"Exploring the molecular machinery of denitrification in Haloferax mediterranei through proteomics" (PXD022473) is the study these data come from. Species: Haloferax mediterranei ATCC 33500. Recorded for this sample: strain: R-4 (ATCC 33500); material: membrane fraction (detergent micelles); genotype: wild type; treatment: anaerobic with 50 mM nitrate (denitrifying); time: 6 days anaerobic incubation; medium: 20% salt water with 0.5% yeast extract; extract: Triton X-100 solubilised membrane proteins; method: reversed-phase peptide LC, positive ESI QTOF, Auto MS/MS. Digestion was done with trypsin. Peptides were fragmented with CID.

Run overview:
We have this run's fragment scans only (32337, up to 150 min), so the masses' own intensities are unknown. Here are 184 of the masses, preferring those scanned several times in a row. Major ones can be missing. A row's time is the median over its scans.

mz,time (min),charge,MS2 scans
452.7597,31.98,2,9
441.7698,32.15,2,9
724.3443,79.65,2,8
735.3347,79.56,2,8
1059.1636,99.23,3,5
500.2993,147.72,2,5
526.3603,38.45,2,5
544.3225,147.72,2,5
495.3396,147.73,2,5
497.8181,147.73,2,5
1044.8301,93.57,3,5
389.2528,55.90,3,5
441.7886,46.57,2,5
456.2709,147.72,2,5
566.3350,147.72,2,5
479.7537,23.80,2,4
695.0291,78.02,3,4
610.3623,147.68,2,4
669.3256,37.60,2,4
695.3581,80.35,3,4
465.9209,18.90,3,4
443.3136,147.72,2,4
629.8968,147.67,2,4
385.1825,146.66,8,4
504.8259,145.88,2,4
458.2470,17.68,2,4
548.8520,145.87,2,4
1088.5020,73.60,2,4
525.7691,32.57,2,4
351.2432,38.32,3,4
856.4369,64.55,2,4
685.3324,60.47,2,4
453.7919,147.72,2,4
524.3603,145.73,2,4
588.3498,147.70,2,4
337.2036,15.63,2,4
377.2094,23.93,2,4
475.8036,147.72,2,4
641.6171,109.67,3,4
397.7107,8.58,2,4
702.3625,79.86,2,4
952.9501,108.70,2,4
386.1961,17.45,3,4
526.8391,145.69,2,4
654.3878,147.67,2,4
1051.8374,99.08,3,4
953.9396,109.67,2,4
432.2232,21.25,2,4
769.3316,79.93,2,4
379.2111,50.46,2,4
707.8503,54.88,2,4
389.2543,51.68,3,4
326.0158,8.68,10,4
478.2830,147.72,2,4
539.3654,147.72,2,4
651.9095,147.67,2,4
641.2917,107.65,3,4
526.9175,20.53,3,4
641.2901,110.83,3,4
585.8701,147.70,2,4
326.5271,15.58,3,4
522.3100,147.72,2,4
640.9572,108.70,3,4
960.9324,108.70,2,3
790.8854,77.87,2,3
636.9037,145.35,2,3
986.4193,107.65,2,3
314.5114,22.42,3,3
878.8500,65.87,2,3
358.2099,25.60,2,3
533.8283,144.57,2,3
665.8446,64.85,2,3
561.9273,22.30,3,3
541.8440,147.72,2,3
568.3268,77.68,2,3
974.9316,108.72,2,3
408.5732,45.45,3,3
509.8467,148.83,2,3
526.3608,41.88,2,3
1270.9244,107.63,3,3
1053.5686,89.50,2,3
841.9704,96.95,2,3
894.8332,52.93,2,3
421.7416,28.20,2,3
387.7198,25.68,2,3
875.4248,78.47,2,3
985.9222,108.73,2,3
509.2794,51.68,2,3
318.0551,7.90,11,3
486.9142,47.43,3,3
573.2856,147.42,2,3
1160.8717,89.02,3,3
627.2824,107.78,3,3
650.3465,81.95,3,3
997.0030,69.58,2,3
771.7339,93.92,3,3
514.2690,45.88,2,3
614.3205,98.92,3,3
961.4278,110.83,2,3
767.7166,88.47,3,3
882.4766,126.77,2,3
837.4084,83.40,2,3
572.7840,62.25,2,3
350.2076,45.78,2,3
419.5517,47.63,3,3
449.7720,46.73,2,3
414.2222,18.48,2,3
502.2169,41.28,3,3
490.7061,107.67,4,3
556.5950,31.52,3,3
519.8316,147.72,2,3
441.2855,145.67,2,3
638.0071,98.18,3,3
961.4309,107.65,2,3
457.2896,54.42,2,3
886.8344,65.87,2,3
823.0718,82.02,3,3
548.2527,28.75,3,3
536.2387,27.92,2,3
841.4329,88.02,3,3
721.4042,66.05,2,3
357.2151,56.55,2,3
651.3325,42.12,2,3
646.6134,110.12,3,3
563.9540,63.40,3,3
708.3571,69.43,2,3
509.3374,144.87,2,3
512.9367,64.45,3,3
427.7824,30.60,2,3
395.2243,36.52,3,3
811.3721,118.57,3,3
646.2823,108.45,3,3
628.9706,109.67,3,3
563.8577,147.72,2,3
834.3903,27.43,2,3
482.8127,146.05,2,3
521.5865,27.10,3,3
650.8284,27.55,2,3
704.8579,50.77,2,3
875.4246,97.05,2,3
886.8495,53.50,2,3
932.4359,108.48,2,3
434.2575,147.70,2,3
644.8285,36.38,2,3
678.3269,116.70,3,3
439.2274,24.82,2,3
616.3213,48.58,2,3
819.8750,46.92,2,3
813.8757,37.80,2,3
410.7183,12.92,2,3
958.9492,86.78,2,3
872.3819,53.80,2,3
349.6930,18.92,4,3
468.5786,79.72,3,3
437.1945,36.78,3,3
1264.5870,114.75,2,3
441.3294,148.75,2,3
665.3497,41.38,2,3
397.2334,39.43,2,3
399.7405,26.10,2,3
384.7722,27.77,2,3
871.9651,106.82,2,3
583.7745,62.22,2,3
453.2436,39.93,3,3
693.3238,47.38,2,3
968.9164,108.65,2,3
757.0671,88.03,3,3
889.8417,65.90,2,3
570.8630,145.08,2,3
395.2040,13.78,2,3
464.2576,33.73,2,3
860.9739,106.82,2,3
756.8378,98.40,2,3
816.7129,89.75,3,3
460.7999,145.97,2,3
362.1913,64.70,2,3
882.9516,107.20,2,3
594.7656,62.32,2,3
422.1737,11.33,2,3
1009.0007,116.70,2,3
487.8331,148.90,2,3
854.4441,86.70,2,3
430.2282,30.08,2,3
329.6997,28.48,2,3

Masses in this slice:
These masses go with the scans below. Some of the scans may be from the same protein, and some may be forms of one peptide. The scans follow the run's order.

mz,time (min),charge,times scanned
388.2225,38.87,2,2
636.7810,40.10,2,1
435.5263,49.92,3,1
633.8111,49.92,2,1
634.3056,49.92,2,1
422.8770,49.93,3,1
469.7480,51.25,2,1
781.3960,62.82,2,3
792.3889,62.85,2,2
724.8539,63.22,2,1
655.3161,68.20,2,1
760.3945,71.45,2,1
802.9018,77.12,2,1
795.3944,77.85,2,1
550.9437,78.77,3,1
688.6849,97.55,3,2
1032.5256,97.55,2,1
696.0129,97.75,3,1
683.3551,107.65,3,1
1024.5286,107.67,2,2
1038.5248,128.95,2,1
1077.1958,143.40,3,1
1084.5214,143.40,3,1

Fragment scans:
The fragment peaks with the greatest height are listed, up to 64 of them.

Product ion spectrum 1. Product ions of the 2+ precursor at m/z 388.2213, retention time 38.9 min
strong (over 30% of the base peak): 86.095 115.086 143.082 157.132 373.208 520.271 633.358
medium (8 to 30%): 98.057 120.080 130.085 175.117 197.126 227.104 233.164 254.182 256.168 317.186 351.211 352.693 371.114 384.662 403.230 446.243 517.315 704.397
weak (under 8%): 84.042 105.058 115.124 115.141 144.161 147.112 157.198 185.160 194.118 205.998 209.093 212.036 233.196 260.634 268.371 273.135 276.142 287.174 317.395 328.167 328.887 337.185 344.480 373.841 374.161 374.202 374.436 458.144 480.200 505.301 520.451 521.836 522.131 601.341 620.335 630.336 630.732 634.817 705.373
Suggested sequence: AALFPEK (prob. 90%)
Protein: Poly(3-hydroxyalkanoate) polymerase subunit PhaC (phaC, I3R9Z4)
Fragment matches: 86.095 is L/I immonium | 115.086 is a2 | 120.080 is F immonium | 130.085 is y1-17 | 143.082 is b2 | 147.112 is y1 | 209.093 is int. PE-18 | 227.104 is int. PE | 256.168 is b3 | 317.186 is y5^2 | 373.208 is y3 | 403.230 is b4 | 520.271 is y4 | 633.358 is y5 | 704.397 is y6

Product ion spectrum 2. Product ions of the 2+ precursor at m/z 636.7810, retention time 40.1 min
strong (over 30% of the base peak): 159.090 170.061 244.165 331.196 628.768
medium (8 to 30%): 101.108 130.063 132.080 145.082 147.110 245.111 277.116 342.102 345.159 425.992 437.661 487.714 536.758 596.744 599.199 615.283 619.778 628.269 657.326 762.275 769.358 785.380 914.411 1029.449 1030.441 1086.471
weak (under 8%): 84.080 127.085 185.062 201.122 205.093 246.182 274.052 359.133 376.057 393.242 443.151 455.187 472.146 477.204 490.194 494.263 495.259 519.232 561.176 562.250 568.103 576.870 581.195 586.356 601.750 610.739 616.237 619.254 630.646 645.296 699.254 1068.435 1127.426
Suggested sequence: WGDEQYYSPK (prob. 99%)
Protein: Poly(3-hydroxyalkanoate) polymerase subunit PhaC (phaC, I3R9Z4)
Fragment matches: 84.080 is K-17 immonium | 101.108 is K immonium | 147.110 is y1 | 159.090 is W immonium | 244.165 is y2 | 331.196 is y3 | 359.133 is b3 | 494.263 is y4 | 616.237 is b5 | 628.269 is precursor-17^2 | 628.768 is precursor-17^2 iso1 | 657.326 is y5 | 762.275 is b6-17 | 785.380 is y6 | 914.411 is y7 | 1029.449 is y8 | 1086.471 is y9

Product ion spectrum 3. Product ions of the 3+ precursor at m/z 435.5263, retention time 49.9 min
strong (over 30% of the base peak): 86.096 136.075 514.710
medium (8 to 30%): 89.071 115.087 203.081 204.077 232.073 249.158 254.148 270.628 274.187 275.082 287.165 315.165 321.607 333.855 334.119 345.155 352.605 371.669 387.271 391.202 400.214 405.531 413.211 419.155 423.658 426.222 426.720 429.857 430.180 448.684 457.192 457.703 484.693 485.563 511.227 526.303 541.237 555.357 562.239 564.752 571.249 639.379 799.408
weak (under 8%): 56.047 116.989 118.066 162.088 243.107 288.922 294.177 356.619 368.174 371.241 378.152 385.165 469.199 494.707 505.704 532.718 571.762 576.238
Suggested sequence: YIDNC(+57.02)VDIVR and a calcium ion in place of two protons (+37.947 Da), position not fixed by the fragments (prob. 90%)
Protein: Poly(3-hydroxyalkanoate) polymerase subunit PhaC (phaC, I3R9Z4)
Fragment matches: 86.096 is L/I immonium | 136.075 is Y immonium | 249.158 is a2 | 270.628 is y4^2 | 274.187 is y2 | 387.271 is y3 | 429.857 is precursor-17^3 | 448.684 is y7-17^2 | 457.192 is y7^2 | 505.704 is y8-18^2 | 514.710 is y8^2 | 562.239 is y9-18^2 | 571.249 is y9^2

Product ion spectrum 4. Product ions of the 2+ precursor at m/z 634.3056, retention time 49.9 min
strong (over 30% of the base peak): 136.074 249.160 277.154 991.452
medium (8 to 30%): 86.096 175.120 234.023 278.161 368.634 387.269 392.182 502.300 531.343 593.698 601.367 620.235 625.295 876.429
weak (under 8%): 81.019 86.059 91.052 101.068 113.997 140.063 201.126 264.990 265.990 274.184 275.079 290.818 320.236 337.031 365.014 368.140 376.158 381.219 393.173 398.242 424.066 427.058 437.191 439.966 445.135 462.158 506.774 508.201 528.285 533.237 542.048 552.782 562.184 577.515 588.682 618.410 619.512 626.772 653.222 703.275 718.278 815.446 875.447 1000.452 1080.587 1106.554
Suggested sequence: YIDN(+0.98)C(+57.02)VDIVR (prob. 99%)
Protein: Poly(3-hydroxyalkanoate) polymerase subunit PhaC (phaC, I3R9Z4)
Fragment matches: 86.096 is L/I immonium | 136.074 is Y immonium | 175.120 is y1 | 249.160 is a2 | 274.184 is y2 | 277.154 is b2 | 387.269 is y3 | 392.182 is b3 | 502.300 is y4 | 601.367 is y5 | 625.295 is precursor-18^2 | 876.429 is y7 | 991.452 is y8

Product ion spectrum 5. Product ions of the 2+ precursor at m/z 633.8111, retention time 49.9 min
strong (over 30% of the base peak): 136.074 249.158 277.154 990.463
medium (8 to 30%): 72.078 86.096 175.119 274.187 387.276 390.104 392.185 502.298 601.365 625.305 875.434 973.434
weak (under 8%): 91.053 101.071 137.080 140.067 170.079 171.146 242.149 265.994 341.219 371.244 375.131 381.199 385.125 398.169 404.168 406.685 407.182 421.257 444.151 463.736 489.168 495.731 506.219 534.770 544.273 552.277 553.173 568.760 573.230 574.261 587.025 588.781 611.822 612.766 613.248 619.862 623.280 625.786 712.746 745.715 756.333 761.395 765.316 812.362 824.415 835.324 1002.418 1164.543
Compared with scan 4, this peptide measures about 0.99 Da lighter. Recurring here: that scan's b2, b3, y1, y2, y3, y4 and y5. Shifted by that mass: that scan's y7 to 875.434, y8 to 990.463.
Suggested sequence: YIDNC(+57.02)VDIVR (prob. 99%)
Protein: Poly(3-hydroxyalkanoate) polymerase subunit PhaC (phaC, I3R9Z4)
Fragment matches: 72.078 is V immonium | 86.096 is L/I immonium | 136.074 is Y immonium | 175.119 is y1 | 249.158 is a2 | 274.187 is y2 | 277.154 is b2 | 375.131 is int. C(+57.02)VD | 381.199 is y6^2 | 387.276 is y3 | 390.104 is int. DNC(+57.02) | 392.185 is b3 | 495.731 is y8^2 | 502.298 is y4 | 506.219 is b4 | 552.277 is y9^2 | 601.365 is y5 | 625.305 is precursor-17^2 | 761.395 is y6 | 765.316 is b6 | 875.434 is y7 | 973.434 is y8-17 | 990.463 is y8

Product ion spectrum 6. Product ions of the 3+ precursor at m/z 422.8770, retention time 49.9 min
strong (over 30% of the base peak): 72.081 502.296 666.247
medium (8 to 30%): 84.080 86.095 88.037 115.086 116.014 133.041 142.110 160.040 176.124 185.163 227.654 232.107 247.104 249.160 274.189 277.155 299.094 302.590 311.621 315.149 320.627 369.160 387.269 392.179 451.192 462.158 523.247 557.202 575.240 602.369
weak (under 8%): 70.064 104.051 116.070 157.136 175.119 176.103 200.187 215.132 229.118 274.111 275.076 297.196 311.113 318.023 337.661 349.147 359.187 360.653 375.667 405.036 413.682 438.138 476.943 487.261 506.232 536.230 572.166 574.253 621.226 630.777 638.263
The same neutral mass as scan 5, at another charge and at about the same time. Recurring here: that scan's b2, b3, y1, y2, y3 and y4.
Suggested sequence: YIDNC(+57.02)VDIVR (prob. 99%)
Protein: Poly(3-hydroxyalkanoate) polymerase subunit PhaC (phaC, I3R9Z4)
Fragment matches: 72.081 is V immonium | 86.095 is L/I immonium | 133.041 is C(cam) immonium | 175.119 is y1 | 229.118 is int. ID | 249.160 is a2 | 274.189 is y2 | 277.155 is b2 | 387.269 is y3 | 392.179 is b3 | 502.296 is y4 | 506.232 is b4 | 638.263 is a5 | 666.247 is b5

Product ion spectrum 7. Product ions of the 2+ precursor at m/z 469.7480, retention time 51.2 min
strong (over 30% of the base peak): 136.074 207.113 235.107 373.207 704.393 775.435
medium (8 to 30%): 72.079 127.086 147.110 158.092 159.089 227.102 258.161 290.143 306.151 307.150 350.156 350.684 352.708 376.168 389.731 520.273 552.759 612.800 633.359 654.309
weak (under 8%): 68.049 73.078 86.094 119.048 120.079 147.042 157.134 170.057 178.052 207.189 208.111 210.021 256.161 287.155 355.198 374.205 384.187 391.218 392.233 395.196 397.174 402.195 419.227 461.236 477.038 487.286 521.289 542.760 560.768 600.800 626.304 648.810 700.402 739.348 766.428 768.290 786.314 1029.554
Relative to scan 1, this peptide measures about 163.05 Da heavier. Shared peaks include scan 1's y1, y3, y4, y5 and y6. Shifted by that mass: scan 1's b3 to 419.227 (b4 here).
Suggested sequence: YAALFPEK (prob. 90%)
Protein: Poly(3-hydroxyalkanoate) polymerase subunit PhaC (phaC, I3R9Z4)
Fragment matches: 86.094 is L/I immonium | 120.079 is F immonium | 136.074 is Y immonium | 147.110 is y1 | 207.113 is a2 | 227.102 is int. PE | 235.107 is b2 | 306.151 is b3 | 352.708 is y6^2 | 355.198 is y3-18 | 373.207 is y3 | 419.227 is b4 | 461.236 is precursor-17^2 | 520.273 is y4 | 633.359 is y5 | 704.393 is y6 | 775.435 is y7

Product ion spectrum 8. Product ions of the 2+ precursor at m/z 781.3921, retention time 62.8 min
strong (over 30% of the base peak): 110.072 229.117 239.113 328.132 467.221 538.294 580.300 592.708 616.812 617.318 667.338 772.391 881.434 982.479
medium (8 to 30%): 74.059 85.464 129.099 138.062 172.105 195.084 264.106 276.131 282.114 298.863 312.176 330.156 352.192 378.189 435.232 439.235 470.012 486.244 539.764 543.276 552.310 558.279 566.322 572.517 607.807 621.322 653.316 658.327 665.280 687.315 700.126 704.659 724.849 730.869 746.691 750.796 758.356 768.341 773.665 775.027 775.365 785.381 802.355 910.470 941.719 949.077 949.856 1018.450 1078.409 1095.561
Suggested sequence: LDTHLTLDDYVTR (prob. 90%)
Protein: Poly(3-hydroxyalkanoate) polymerase subunit PhaC (phaC, I3R9Z4)
Fragment matches: 74.059 is T immonium | 110.072 is H immonium | 229.117 is b2 | 239.113 is int. TH | 467.221 is b4 | 538.294 is y4 | 539.764 is y9-17^2 | 552.310 is a5 | 580.300 is b5 | 607.807 is y10-18^2 | 616.812 is y10^2 | 617.318 is y10^2 iso1 | 653.316 is y5 | 658.327 is y11-18^2 | 667.338 is y11^2 | 724.849 is y12^2 | 768.341 is y6 | 772.391 is precursor-18^2 | 881.434 is y7 | 982.479 is y8 | 1095.561 is y9

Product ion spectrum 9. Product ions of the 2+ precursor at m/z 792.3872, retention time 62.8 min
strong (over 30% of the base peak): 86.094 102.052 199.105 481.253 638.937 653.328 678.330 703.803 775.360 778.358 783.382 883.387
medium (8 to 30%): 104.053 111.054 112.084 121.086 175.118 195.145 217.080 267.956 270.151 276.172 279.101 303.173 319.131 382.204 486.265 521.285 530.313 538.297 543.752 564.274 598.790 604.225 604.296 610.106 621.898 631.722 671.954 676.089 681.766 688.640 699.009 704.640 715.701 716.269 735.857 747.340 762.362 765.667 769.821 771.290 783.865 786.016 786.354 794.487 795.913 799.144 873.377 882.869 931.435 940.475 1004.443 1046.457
Against scan 8, this peptide measures about 21.99 Da heavier. Recurring here: that scan's y4 and y5. Shifted by that mass, divided by the ion's charge: scan 8's y11^2 to 678.330, y12^2 to 735.857.
Suggested sequence: LDTHLTLDDYVTR with a sodium ion in place of a proton (+21.982 Da); the site is not settled (prob. 90%)
Protein: Poly(3-hydroxyalkanoate) polymerase subunit PhaC (phaC, I3R9Z4)
Fragment matches: 86.094 is L/I immonium | 175.118 is y1 | 276.172 is y2 | 538.297 is y4 | 653.328 is y5 | 678.330 is y11^2 | 735.857 is y12^2 | 783.382 is precursor-18^2 | 783.865 is precursor-17^2 | 931.435 is b8 | 1046.457 is b9

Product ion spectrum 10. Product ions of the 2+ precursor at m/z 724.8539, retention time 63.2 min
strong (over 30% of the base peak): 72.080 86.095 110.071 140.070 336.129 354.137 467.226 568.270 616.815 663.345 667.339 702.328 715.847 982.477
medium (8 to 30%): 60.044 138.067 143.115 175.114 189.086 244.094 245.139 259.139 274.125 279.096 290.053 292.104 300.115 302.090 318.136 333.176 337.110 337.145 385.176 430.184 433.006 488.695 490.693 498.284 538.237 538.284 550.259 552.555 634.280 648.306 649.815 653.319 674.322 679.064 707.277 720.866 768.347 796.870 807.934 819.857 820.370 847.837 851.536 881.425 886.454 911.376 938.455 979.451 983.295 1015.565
Relative to scan 8, the neutral mass is about 113.08 Da lighter. Shared peaks include scan 8's y4, y5, y6, y7, y8, y10^2 and y11^2. Shifted by that mass: that scan's b4 to 354.137 (b3 here), b5 to 467.226 (b4 here).
Suggested sequence: DTHLTLDDYVTR (prob. 99%)
Protein: Poly(3-hydroxyalkanoate) polymerase subunit PhaC (phaC, I3R9Z4)
Fragment matches: 72.080 is V immonium | 86.095 is L/I immonium | 110.071 is H immonium | 189.086 is a2 | 259.139 is y2-17 | 279.096 is int. DY | 336.129 is b3-18 | 354.137 is b3 | 467.226 is b4 | 538.284 is y4 | 550.259 is b5-18 | 568.270 is b5 | 616.815 is y10^2 | 653.319 is y5 | 663.345 is b6-18 | 667.339 is y11^2 | 715.847 is precursor-18^2 | 768.347 is y6 | 881.425 is y7 | 982.477 is y8

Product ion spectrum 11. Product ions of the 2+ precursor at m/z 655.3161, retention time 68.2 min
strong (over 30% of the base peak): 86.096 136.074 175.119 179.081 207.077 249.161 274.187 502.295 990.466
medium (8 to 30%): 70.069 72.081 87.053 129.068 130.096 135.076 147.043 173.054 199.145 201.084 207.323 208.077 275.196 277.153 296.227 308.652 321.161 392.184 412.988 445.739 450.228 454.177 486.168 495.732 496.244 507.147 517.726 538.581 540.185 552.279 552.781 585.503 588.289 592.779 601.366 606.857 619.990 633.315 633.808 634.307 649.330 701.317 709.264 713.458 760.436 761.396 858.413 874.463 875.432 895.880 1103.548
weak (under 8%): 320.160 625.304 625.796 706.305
Against scan 6, this peptide measures about 43.01 Da heavier. Shared peaks include scan 6's y1, y2 and y4. Moved by the same mass: scan 6's b2 to 320.160, b5 to 709.264.
Suggested sequence: (+43.01)-YIDNC(+57.02)VDIVR (prob. 90%)
Protein: Poly(3-hydroxyalkanoate) polymerase subunit PhaC (phaC, I3R9Z4)
Fragment matches: 72.081 is V immonium | 86.096 is L/I immonium | 136.074 is Y immonium | 175.119 is y1 | 179.081 is a1 | 207.077 is b1 | 274.187 is y2 | 320.160 is b2 | 495.732 is y8^2 | 502.295 is y4 | 552.279 is y9^2 | 552.781 is y9^2 iso1 | 601.366 is y5 | 709.264 is b5 | 761.396 is y6 | 858.413 is y7-17 | 875.432 is y7 | 990.466 is y8 | 1103.548 is y9

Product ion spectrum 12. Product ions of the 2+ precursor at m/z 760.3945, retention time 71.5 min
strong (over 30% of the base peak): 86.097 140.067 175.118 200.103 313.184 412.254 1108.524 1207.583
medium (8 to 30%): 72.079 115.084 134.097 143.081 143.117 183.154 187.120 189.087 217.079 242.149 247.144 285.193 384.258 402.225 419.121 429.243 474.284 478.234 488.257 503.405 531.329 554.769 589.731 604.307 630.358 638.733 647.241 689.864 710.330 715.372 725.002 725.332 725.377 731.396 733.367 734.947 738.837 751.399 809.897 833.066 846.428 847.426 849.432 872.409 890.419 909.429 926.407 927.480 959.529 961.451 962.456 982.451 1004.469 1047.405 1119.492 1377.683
Suggested sequence: AAGLVFDDTGGVLER (prob. 99%)
Protein: Poly(3-hydroxyalkanoate) polymerase subunit PhaC (phaC, I3R9Z4)
Fragment matches: 72.079 is V immonium | 86.097 is L/I immonium | 143.081 is b2 | 175.118 is y1 | 189.087 is int. DT-28 | 200.103 is b3 | 217.079 is int. DT | 242.149 is int. AGL | 247.144 is int. VF | 285.193 is a4 | 313.184 is b4 | 384.258 is a5 | 412.254 is b5 | 554.769 is y10^2 | 604.307 is y11^2 | 630.358 is y6 | 731.396 is y7 | 751.399 is precursor-18^2 | 846.428 is y8 | 847.426 is y8 iso1 | 872.409 is b9-18 | 890.419 is b9 | 961.451 is y9 | 962.456 is y9 iso1 | 1004.469 is b11 | 1108.524 is y10 | 1207.583 is y11 | 1377.683 is y13

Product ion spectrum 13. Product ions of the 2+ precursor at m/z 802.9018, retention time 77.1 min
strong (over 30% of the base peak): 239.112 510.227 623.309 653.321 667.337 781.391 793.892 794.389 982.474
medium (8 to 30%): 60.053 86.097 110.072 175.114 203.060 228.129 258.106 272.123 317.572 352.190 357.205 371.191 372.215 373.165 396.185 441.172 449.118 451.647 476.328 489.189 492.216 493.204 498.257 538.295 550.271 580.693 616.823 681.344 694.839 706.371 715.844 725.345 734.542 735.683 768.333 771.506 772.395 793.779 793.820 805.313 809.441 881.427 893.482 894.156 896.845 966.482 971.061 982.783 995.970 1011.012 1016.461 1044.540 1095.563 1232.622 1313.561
Against scan 8, the neutral mass is about 43.02 Da heavier. Shared peaks include that scan's y4, y5, y6, y7, y8, y9, y10^2 and y11^2. Moved by the same mass: that scan's b4 to 510.227, b5 to 623.309.
Suggested sequence: (+43.01)-LDTHLTLDDYVTR (prob. 85%)
Protein: Poly(3-hydroxyalkanoate) polymerase subunit PhaC (phaC, I3R9Z4)
Fragment matches: 86.097 is L/I immonium | 110.072 is H immonium | 175.114 is y1 | 272.123 is b2 | 373.165 is b3 | 492.216 is b4-18 | 510.227 is b4 | 538.295 is y4 | 616.823 is y10^2 | 623.309 is b5 | 653.321 is y5 | 667.337 is y11^2 | 715.844 is b12^2 | 768.333 is y6 | 793.892 is precursor-18^2 | 794.389 is precursor-17^2 | 881.427 is y7 | 982.474 is y8 | 1095.563 is y9 | 1232.622 is y10

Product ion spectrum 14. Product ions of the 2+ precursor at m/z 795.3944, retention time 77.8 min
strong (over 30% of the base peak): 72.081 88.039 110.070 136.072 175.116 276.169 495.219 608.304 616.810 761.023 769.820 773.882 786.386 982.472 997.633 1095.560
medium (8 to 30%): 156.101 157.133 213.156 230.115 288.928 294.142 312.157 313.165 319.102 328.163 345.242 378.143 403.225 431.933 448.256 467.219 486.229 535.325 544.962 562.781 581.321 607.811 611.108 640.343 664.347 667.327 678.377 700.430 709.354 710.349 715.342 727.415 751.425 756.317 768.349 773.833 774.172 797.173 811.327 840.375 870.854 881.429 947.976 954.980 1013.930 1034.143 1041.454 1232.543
Compared with scan 8, this peptide measures about 28.00 Da heavier. The peaks in common include scan 8's y6, y7, y8, y9, y10^2 and y11^2. Moved by the same mass: that scan's b4 to 495.219, b5 to 608.304.
Suggested sequence: (+27.99)-LDTHLTLDDYVTR (prob. 70%) or LDT(+27.99)HLTLDDYVTR (prob. 10%)
The site of the modification is ambiguous.
Protein: Poly(3-hydroxyalkanoate) polymerase subunit PhaC (phaC, I3R9Z4), if the peptide is right
Fragment matches for the first candidate: 72.081 is V immonium | 88.039 is D immonium | 110.070 is H immonium | 175.116 is y1 | 276.169 is y2 | 467.219 is a4 | 495.219 is b4 | 607.811 is y10-18^2 | 608.304 is b5 | 616.810 is y10^2 | 667.327 is y11^2 | 709.354 is b6 | 768.349 is y6 | 786.386 is precursor-18^2 | 881.429 is y7 | 982.472 is y8 | 1095.560 is y9

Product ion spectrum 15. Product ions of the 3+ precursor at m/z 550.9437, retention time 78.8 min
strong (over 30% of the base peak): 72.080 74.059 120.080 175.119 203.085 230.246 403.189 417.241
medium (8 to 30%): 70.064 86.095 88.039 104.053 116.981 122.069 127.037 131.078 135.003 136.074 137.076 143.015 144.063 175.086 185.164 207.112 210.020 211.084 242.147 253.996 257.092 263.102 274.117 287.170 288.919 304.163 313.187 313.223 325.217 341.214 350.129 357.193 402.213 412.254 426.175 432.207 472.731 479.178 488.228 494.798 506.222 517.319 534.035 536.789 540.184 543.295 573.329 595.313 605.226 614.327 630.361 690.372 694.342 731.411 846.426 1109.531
Against scan 12, the neutral mass is about 131.03 Da heavier. The peaks in common include that scan's y1, y6, y7 and y8. Moved by the same mass: scan 12's b2 to 274.117 (b3 here), b5 to 543.295 (b6 here).
Suggested sequence: MAAGLVFDDTGGVLER (prob. 99%)
Protein: Poly(3-hydroxyalkanoate) polymerase subunit PhaC (phaC, I3R9Z4)
Fragment matches: 72.080 is V immonium | 74.059 is T immonium | 86.095 is L/I immonium | 88.039 is D immonium | 104.053 is M immonium | 120.080 is F immonium | 175.119 is y1 | 203.085 is b2 | 274.117 is b3 | 287.170 is y5^2 | 304.163 is y2 | 313.187 is int. AAGL | 417.241 is y3 | 479.178 is int. FDDT | 543.295 is b6 | 573.329 is y5 | 630.361 is y6 | 690.372 is b7 | 731.411 is y7 | 846.426 is y8

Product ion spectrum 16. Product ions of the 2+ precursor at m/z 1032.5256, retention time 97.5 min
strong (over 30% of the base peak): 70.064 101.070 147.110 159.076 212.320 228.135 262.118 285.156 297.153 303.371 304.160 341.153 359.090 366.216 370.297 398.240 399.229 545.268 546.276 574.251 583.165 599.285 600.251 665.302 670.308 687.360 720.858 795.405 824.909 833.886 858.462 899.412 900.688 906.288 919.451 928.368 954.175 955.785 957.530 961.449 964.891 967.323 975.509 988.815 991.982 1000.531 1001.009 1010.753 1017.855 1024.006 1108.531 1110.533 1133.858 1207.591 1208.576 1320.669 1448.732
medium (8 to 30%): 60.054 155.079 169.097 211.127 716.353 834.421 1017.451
Against scan 12, this peptide measures about 544.26 Da heavier. The peaks in common include that scan's y9, y10 and y11. Shifted by that mass: scan 12's b2 to 687.360 (b7 here).
Suggested sequence: NLGLM(+15.99)AAGLVFDDTGGVLER (prob. 99%)
Protein: Poly(3-hydroxyalkanoate) polymerase subunit PhaC (phaC, I3R9Z4)
Fragment matches: 228.135 is b2 | 285.156 is b3 | 304.160 is y2 | 398.240 is b4 | 399.229 is y3-18 | 545.268 is b5 | 599.285 is b6-17 | 687.360 is b7 | 716.353 is y14-17^2 | 824.909 is y16-18^2 | 961.449 is y9 | 975.509 is y19^2 | 1024.006 is precursor-17^2 | 1108.531 is y10 | 1207.591 is y11 | 1320.669 is y12 | 1448.732 is y14

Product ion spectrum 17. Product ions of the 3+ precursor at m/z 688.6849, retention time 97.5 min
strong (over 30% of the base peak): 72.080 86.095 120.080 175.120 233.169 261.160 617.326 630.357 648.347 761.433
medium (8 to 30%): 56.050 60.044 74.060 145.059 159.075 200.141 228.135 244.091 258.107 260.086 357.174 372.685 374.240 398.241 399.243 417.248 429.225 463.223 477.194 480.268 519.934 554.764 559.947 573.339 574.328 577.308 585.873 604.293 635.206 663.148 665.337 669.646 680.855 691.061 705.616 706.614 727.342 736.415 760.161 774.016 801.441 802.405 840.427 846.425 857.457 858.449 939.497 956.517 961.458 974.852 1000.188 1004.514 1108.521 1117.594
Same neutral mass as scan 16, in a different charge state and at about the same time. Recurring here: scan 16's b2, b4, y9 and y10.
Suggested sequence: NLGLM(+15.99)AAGLVFDDTGGVLER (prob. 99%)
Protein: Poly(3-hydroxyalkanoate) polymerase subunit PhaC (phaC, I3R9Z4)
Fragment matches: 72.080 is V immonium | 74.060 is T immonium | 86.095 is L/I immonium | 120.080 is F immonium | 159.075 is int. TG | 175.120 is y1 | 200.141 is a2 | 228.135 is b2 | 398.241 is b4 | 417.248 is y3 | 554.764 is y10^2 | 573.339 is y5 | 604.293 is y11^2 | 630.357 is y6 | 727.342 is b8-17 | 840.427 is b9-17 | 846.425 is y8 | 857.457 is b9 | 939.497 is b10-17 | 956.517 is b10 | 961.458 is y9 | 1108.521 is y10
Probably co-isolated: IFINEIASLAMR (2+, m/z 689.38): 261.160 is b2 | 577.308 is y5 | 617.326 is b5 | 648.347 is y6 | 761.433 is y7 | 1004.514 is y9

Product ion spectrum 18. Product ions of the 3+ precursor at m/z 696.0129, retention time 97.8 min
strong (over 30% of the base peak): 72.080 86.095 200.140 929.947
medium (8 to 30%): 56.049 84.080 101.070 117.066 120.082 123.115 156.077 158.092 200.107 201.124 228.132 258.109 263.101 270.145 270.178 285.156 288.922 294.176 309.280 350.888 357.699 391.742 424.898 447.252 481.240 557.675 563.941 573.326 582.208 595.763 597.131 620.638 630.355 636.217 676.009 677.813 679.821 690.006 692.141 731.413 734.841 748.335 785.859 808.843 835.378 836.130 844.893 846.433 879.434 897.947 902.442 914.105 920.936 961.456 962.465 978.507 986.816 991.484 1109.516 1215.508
Suggested sequence: unassigned

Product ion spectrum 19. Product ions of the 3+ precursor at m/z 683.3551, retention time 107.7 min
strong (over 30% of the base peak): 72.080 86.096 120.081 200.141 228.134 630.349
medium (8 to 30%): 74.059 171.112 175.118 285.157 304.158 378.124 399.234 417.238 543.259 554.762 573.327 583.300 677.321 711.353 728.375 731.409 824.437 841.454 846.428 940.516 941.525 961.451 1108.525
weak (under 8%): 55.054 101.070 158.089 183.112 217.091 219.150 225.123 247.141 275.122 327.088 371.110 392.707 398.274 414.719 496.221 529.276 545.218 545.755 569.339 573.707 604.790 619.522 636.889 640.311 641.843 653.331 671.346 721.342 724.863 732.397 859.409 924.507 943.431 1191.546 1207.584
Compared with scan 17, the neutral mass is about 15.99 Da lighter. Recurring here: that scan's y1, y3, y5, y6, y8, y9, y10 and y10^2. Shifted by that mass: scan 17's b9 to 841.454, b10 to 940.516.
Suggested sequence: NLGLMAAGLVFDDTGGVLER (prob. 99%)
Protein: Poly(3-hydroxyalkanoate) polymerase subunit PhaC (phaC, I3R9Z4)
Fragment matches: 72.080 is V immonium | 74.059 is T immonium | 86.096 is L/I immonium | 120.081 is F immonium | 158.089 is y1-17 | 171.112 is int. LG | 175.118 is y1 | 200.141 is a2 | 228.134 is b2 | 247.141 is int. VF | 285.157 is b3 | 304.158 is y2 | 378.124 is int. FDD | 399.234 is y3-18 | 414.719 is y8-18^2 | 417.238 is y3 | 529.276 is b5 | 545.755 is y10-18^2 | 554.762 is y10^2 | 573.327 is y5 | 583.300 is b6-17 | 630.349 is y6 | 653.331 is b7-18 | 671.346 is b7 | 711.353 is b8-17 | 724.863 is y14^2 | 728.375 is b8 | 731.409 is y7 | 824.437 is b9-17 | 841.454 is b9 | 846.428 is y8 | 940.516 is b10 | 941.525 is b10 iso1 | 943.431 is y9-18 | 961.451 is y9 | 1108.525 is y10 | 1207.584 is y11

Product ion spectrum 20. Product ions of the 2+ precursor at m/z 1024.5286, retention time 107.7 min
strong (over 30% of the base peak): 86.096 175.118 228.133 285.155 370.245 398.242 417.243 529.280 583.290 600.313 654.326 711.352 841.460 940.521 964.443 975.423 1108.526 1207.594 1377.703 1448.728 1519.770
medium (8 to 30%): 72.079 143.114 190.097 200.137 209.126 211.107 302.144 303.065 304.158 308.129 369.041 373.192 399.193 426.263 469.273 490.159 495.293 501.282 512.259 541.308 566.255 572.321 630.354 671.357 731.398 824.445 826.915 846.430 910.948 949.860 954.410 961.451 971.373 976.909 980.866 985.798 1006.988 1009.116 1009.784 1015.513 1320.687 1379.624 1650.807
The same neutral mass as scan 19, in a different charge state and at about the same time. Recurring here: scan 19's y2, y3, y6, y7, y8, y9, y10 and y11.
Suggested sequence: NLGLMAAGLVFDDTGGVLER (prob. 99%)
Protein: Poly(3-hydroxyalkanoate) polymerase subunit PhaC (phaC, I3R9Z4)
Fragment matches: 72.079 is V immonium | 86.096 is L/I immonium | 175.118 is y1 | 200.137 is a2 | 211.107 is b2-17 | 228.133 is b2 | 285.155 is b3 | 304.158 is y2 | 370.245 is a4 | 373.192 is int. GLMA | 398.242 is b4 | 417.243 is y3 | 501.282 is a5 | 512.259 is b5-17 | 529.280 is b5 | 572.321 is a6 | 583.290 is b6-17 | 600.313 is b6 | 630.354 is y6 | 654.326 is b7-17 | 671.357 is b7 | 711.352 is b8-17 | 731.398 is y7 | 824.445 is b9-17 | 841.460 is b9 | 846.430 is y8 | 910.948 is y18^2 | 940.521 is b10 | 961.451 is y9 | 1015.513 is precursor-18^2 | 1108.526 is y10 | 1207.594 is y11 | 1320.687 is y12 | 1377.703 is y13 | 1448.728 is y14 | 1519.770 is y15 | 1650.807 is y16

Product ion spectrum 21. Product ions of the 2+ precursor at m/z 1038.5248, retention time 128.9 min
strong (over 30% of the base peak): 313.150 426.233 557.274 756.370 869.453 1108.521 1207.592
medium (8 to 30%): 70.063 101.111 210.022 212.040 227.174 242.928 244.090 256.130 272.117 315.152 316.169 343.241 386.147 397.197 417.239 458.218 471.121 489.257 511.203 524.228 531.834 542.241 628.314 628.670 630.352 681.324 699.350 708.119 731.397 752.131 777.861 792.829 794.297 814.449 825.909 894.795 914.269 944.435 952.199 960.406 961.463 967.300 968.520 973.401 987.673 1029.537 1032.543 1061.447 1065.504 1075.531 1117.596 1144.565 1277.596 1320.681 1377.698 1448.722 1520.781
Against scan 19, this peptide measures about 27.99 Da heavier. Shared peaks include that scan's y3, y6, y7, y9, y10 and y11. Moved by the same mass: scan 19's b2 to 256.130, b3 to 313.150, b5 to 557.274, b7 to 699.350, b8 to 756.370.
Suggested sequence: (+27.99)-NLGLMAAGLVFDDTGGVLER (prob. 90%)
Protein: Poly(3-hydroxyalkanoate) polymerase subunit PhaC (phaC, I3R9Z4)
Fragment matches: 256.130 is b2 | 313.150 is b3 | 316.169 is int. LMA | 417.239 is y3 | 426.233 is b4 | 557.274 is b5 | 628.314 is b6 | 630.352 is y6 | 699.350 is b7 | 731.397 is y7 | 756.370 is b8 | 825.909 is y16^2 | 869.453 is b9 | 944.435 is y9-17 | 961.463 is y9 | 968.520 is b10 | 1108.521 is y10 | 1207.592 is y11 | 1320.681 is y12 | 1377.698 is y13 | 1448.722 is y14

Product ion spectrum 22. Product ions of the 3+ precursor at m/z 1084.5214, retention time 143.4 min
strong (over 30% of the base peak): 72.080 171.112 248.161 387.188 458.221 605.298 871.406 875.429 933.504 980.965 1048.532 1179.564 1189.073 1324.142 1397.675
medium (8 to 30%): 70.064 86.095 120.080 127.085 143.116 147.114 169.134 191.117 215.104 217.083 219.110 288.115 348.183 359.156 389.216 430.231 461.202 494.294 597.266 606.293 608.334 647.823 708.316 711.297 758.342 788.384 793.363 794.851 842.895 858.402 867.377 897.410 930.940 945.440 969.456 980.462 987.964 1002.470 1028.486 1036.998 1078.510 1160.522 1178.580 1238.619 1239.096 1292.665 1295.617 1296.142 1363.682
Suggested sequence: AVTDAFGNVPSEFLDVGFALMDPVENFVTK plus a sodium ion in place of a proton (+21.982 Da), site not determined (prob. 90%)
Protein: Poly(3-hydroxyalkanoate) polymerase subunit PhaC (phaC, I3R9Z4)
Fragment matches: 70.064 is P immonium | 72.080 is V immonium | 86.095 is L/I immonium | 120.080 is F immonium | 143.116 is a2 | 147.114 is y1 | 171.112 is b2 | 217.083 is int. TD | 248.161 is y2 | 387.188 is b4 | 389.216 is int. GFAL | 430.231 is a5 | 458.221 is b5 | 461.202 is int. PSEF | 494.294 is y4 | 605.298 is b6 | 608.334 is y5 | 711.297 is int. PSEFLD(+21.98) | 758.342 is b8-18 | 858.402 is b9-17 | 875.429 is b9 | 933.504 is y8 | 1048.532 is y9 | 1078.510 is precursor-18^3 | 1179.564 is y10 | 1189.073 is y21^2 | 1238.619 is y22^2 | 1292.665 is y11 | 1295.617 is y23^2 | 1324.142 is y24^2 | 1363.682 is y12 | 1397.675 is y25^2

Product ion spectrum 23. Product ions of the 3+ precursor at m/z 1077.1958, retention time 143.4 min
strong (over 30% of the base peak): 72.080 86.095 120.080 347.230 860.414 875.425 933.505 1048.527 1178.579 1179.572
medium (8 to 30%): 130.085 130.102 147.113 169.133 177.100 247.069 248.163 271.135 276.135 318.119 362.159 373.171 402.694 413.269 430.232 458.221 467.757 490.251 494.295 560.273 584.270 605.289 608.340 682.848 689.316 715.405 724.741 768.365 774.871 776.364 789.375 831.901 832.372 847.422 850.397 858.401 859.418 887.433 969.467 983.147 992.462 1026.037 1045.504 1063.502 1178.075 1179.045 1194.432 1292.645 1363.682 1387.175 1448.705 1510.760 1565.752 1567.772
Relative to scan 22, this peptide measures about 21.98 Da lighter. Recurring here: scan 22's y2, y4, y5, y8, y9, y10, y11 and y12. Moved by the same mass, divided by the ion's charge: scan 22's y21^2 to 1178.075.
Suggested sequence: AVTDAFGNVPSEFLDVGFALMDPVENFVTK (prob. 99%)
Protein: Poly(3-hydroxyalkanoate) polymerase subunit PhaC (phaC, I3R9Z4)
Fragment matches: 72.080 is V immonium | 86.095 is L/I immonium | 120.080 is F immonium | 130.085 is y1-17 | 147.113 is y1 | 248.163 is y2 | 276.135 is int. AFG | 347.230 is y3 | 430.232 is a5 | 458.221 is b5 | 494.295 is y4 | 605.289 is b6 | 608.340 is y5 | 689.316 is int. PSEFLD | 776.364 is b8 | 858.401 is b9-17 | 875.425 is b9 | 933.505 is y8 | 1048.527 is y9 | 1178.075 is y21^2 | 1178.579 is y21^2 iso1 | 1179.572 is y10 | 1292.645 is y11 | 1363.682 is y12 | 1448.705 is b14 | 1510.760 is y13 | 1567.772 is y14

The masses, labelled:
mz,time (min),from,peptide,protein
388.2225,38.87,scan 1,AALFPEK,phaC
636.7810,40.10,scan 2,WGDEQYYSPK,phaC
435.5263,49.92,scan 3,"YIDNC(+57.02)VDIVR, carrying a calcium ion in place of two protons (+37.947 Da) at an undetermined site",phaC
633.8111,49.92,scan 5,YIDNC(+57.02)VDIVR,phaC
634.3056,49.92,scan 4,YIDN(+0.98)C(+57.02)VDIVR,phaC
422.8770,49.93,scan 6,YIDNC(+57.02)VDIVR,phaC
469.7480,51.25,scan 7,YAALFPEK,phaC
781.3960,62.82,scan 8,LDTHLTLDDYVTR,phaC
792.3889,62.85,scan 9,"LDTHLTLDDYVTR and a sodium ion in place of a proton (+21.982 Da), position not fixed by the fragments",phaC
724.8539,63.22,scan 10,DTHLTLDDYVTR,phaC
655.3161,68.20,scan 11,(+43.01)-YIDNC(+57.02)VDIVR,phaC
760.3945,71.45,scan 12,AAGLVFDDTGGVLER,phaC
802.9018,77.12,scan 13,(+43.01)-LDTHLTLDDYVTR,phaC
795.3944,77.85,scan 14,(+27.99)-LDTHLTLDDYVTR (uncertain),"phaC, if the peptide is right"
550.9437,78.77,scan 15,MAAGLVFDDTGGVLER,phaC
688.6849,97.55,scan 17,NLGLM(+15.99)AAGLVFDDTGGVLER,phaC
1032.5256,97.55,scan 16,NLGLM(+15.99)AAGLVFDDTGGVLER,phaC
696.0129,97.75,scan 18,unassigned,-
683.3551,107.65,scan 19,NLGLMAAGLVFDDTGGVLER,phaC
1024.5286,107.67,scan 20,NLGLMAAGLVFDDTGGVLER,phaC
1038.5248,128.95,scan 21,(+27.99)-NLGLMAAGLVFDDTGGVLER,phaC
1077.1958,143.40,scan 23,AVTDAFGNVPSEFLDVGFALMDPVENFVTK,phaC
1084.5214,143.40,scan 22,"AVTDAFGNVPSEFLDVGFALMDPVENFVTK, carrying a sodium ion in place of a proton (+21.982 Da) at an undetermined site",phaC

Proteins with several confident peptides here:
- Scans 1, 2, 3, 4, 5, 6, 7, 8, 9, 10, 11, 12, 13, 15, 16, 17, 19, 20, 21, 22 and 23: 10 peptides of Poly(3-hydroxyalkanoate) polymerase subunit PhaC (phaC, I3R9Z4). These scans cover residues 114-136, 159-166 and 169-228 of its 492 residues. Scan 14 may belong here too.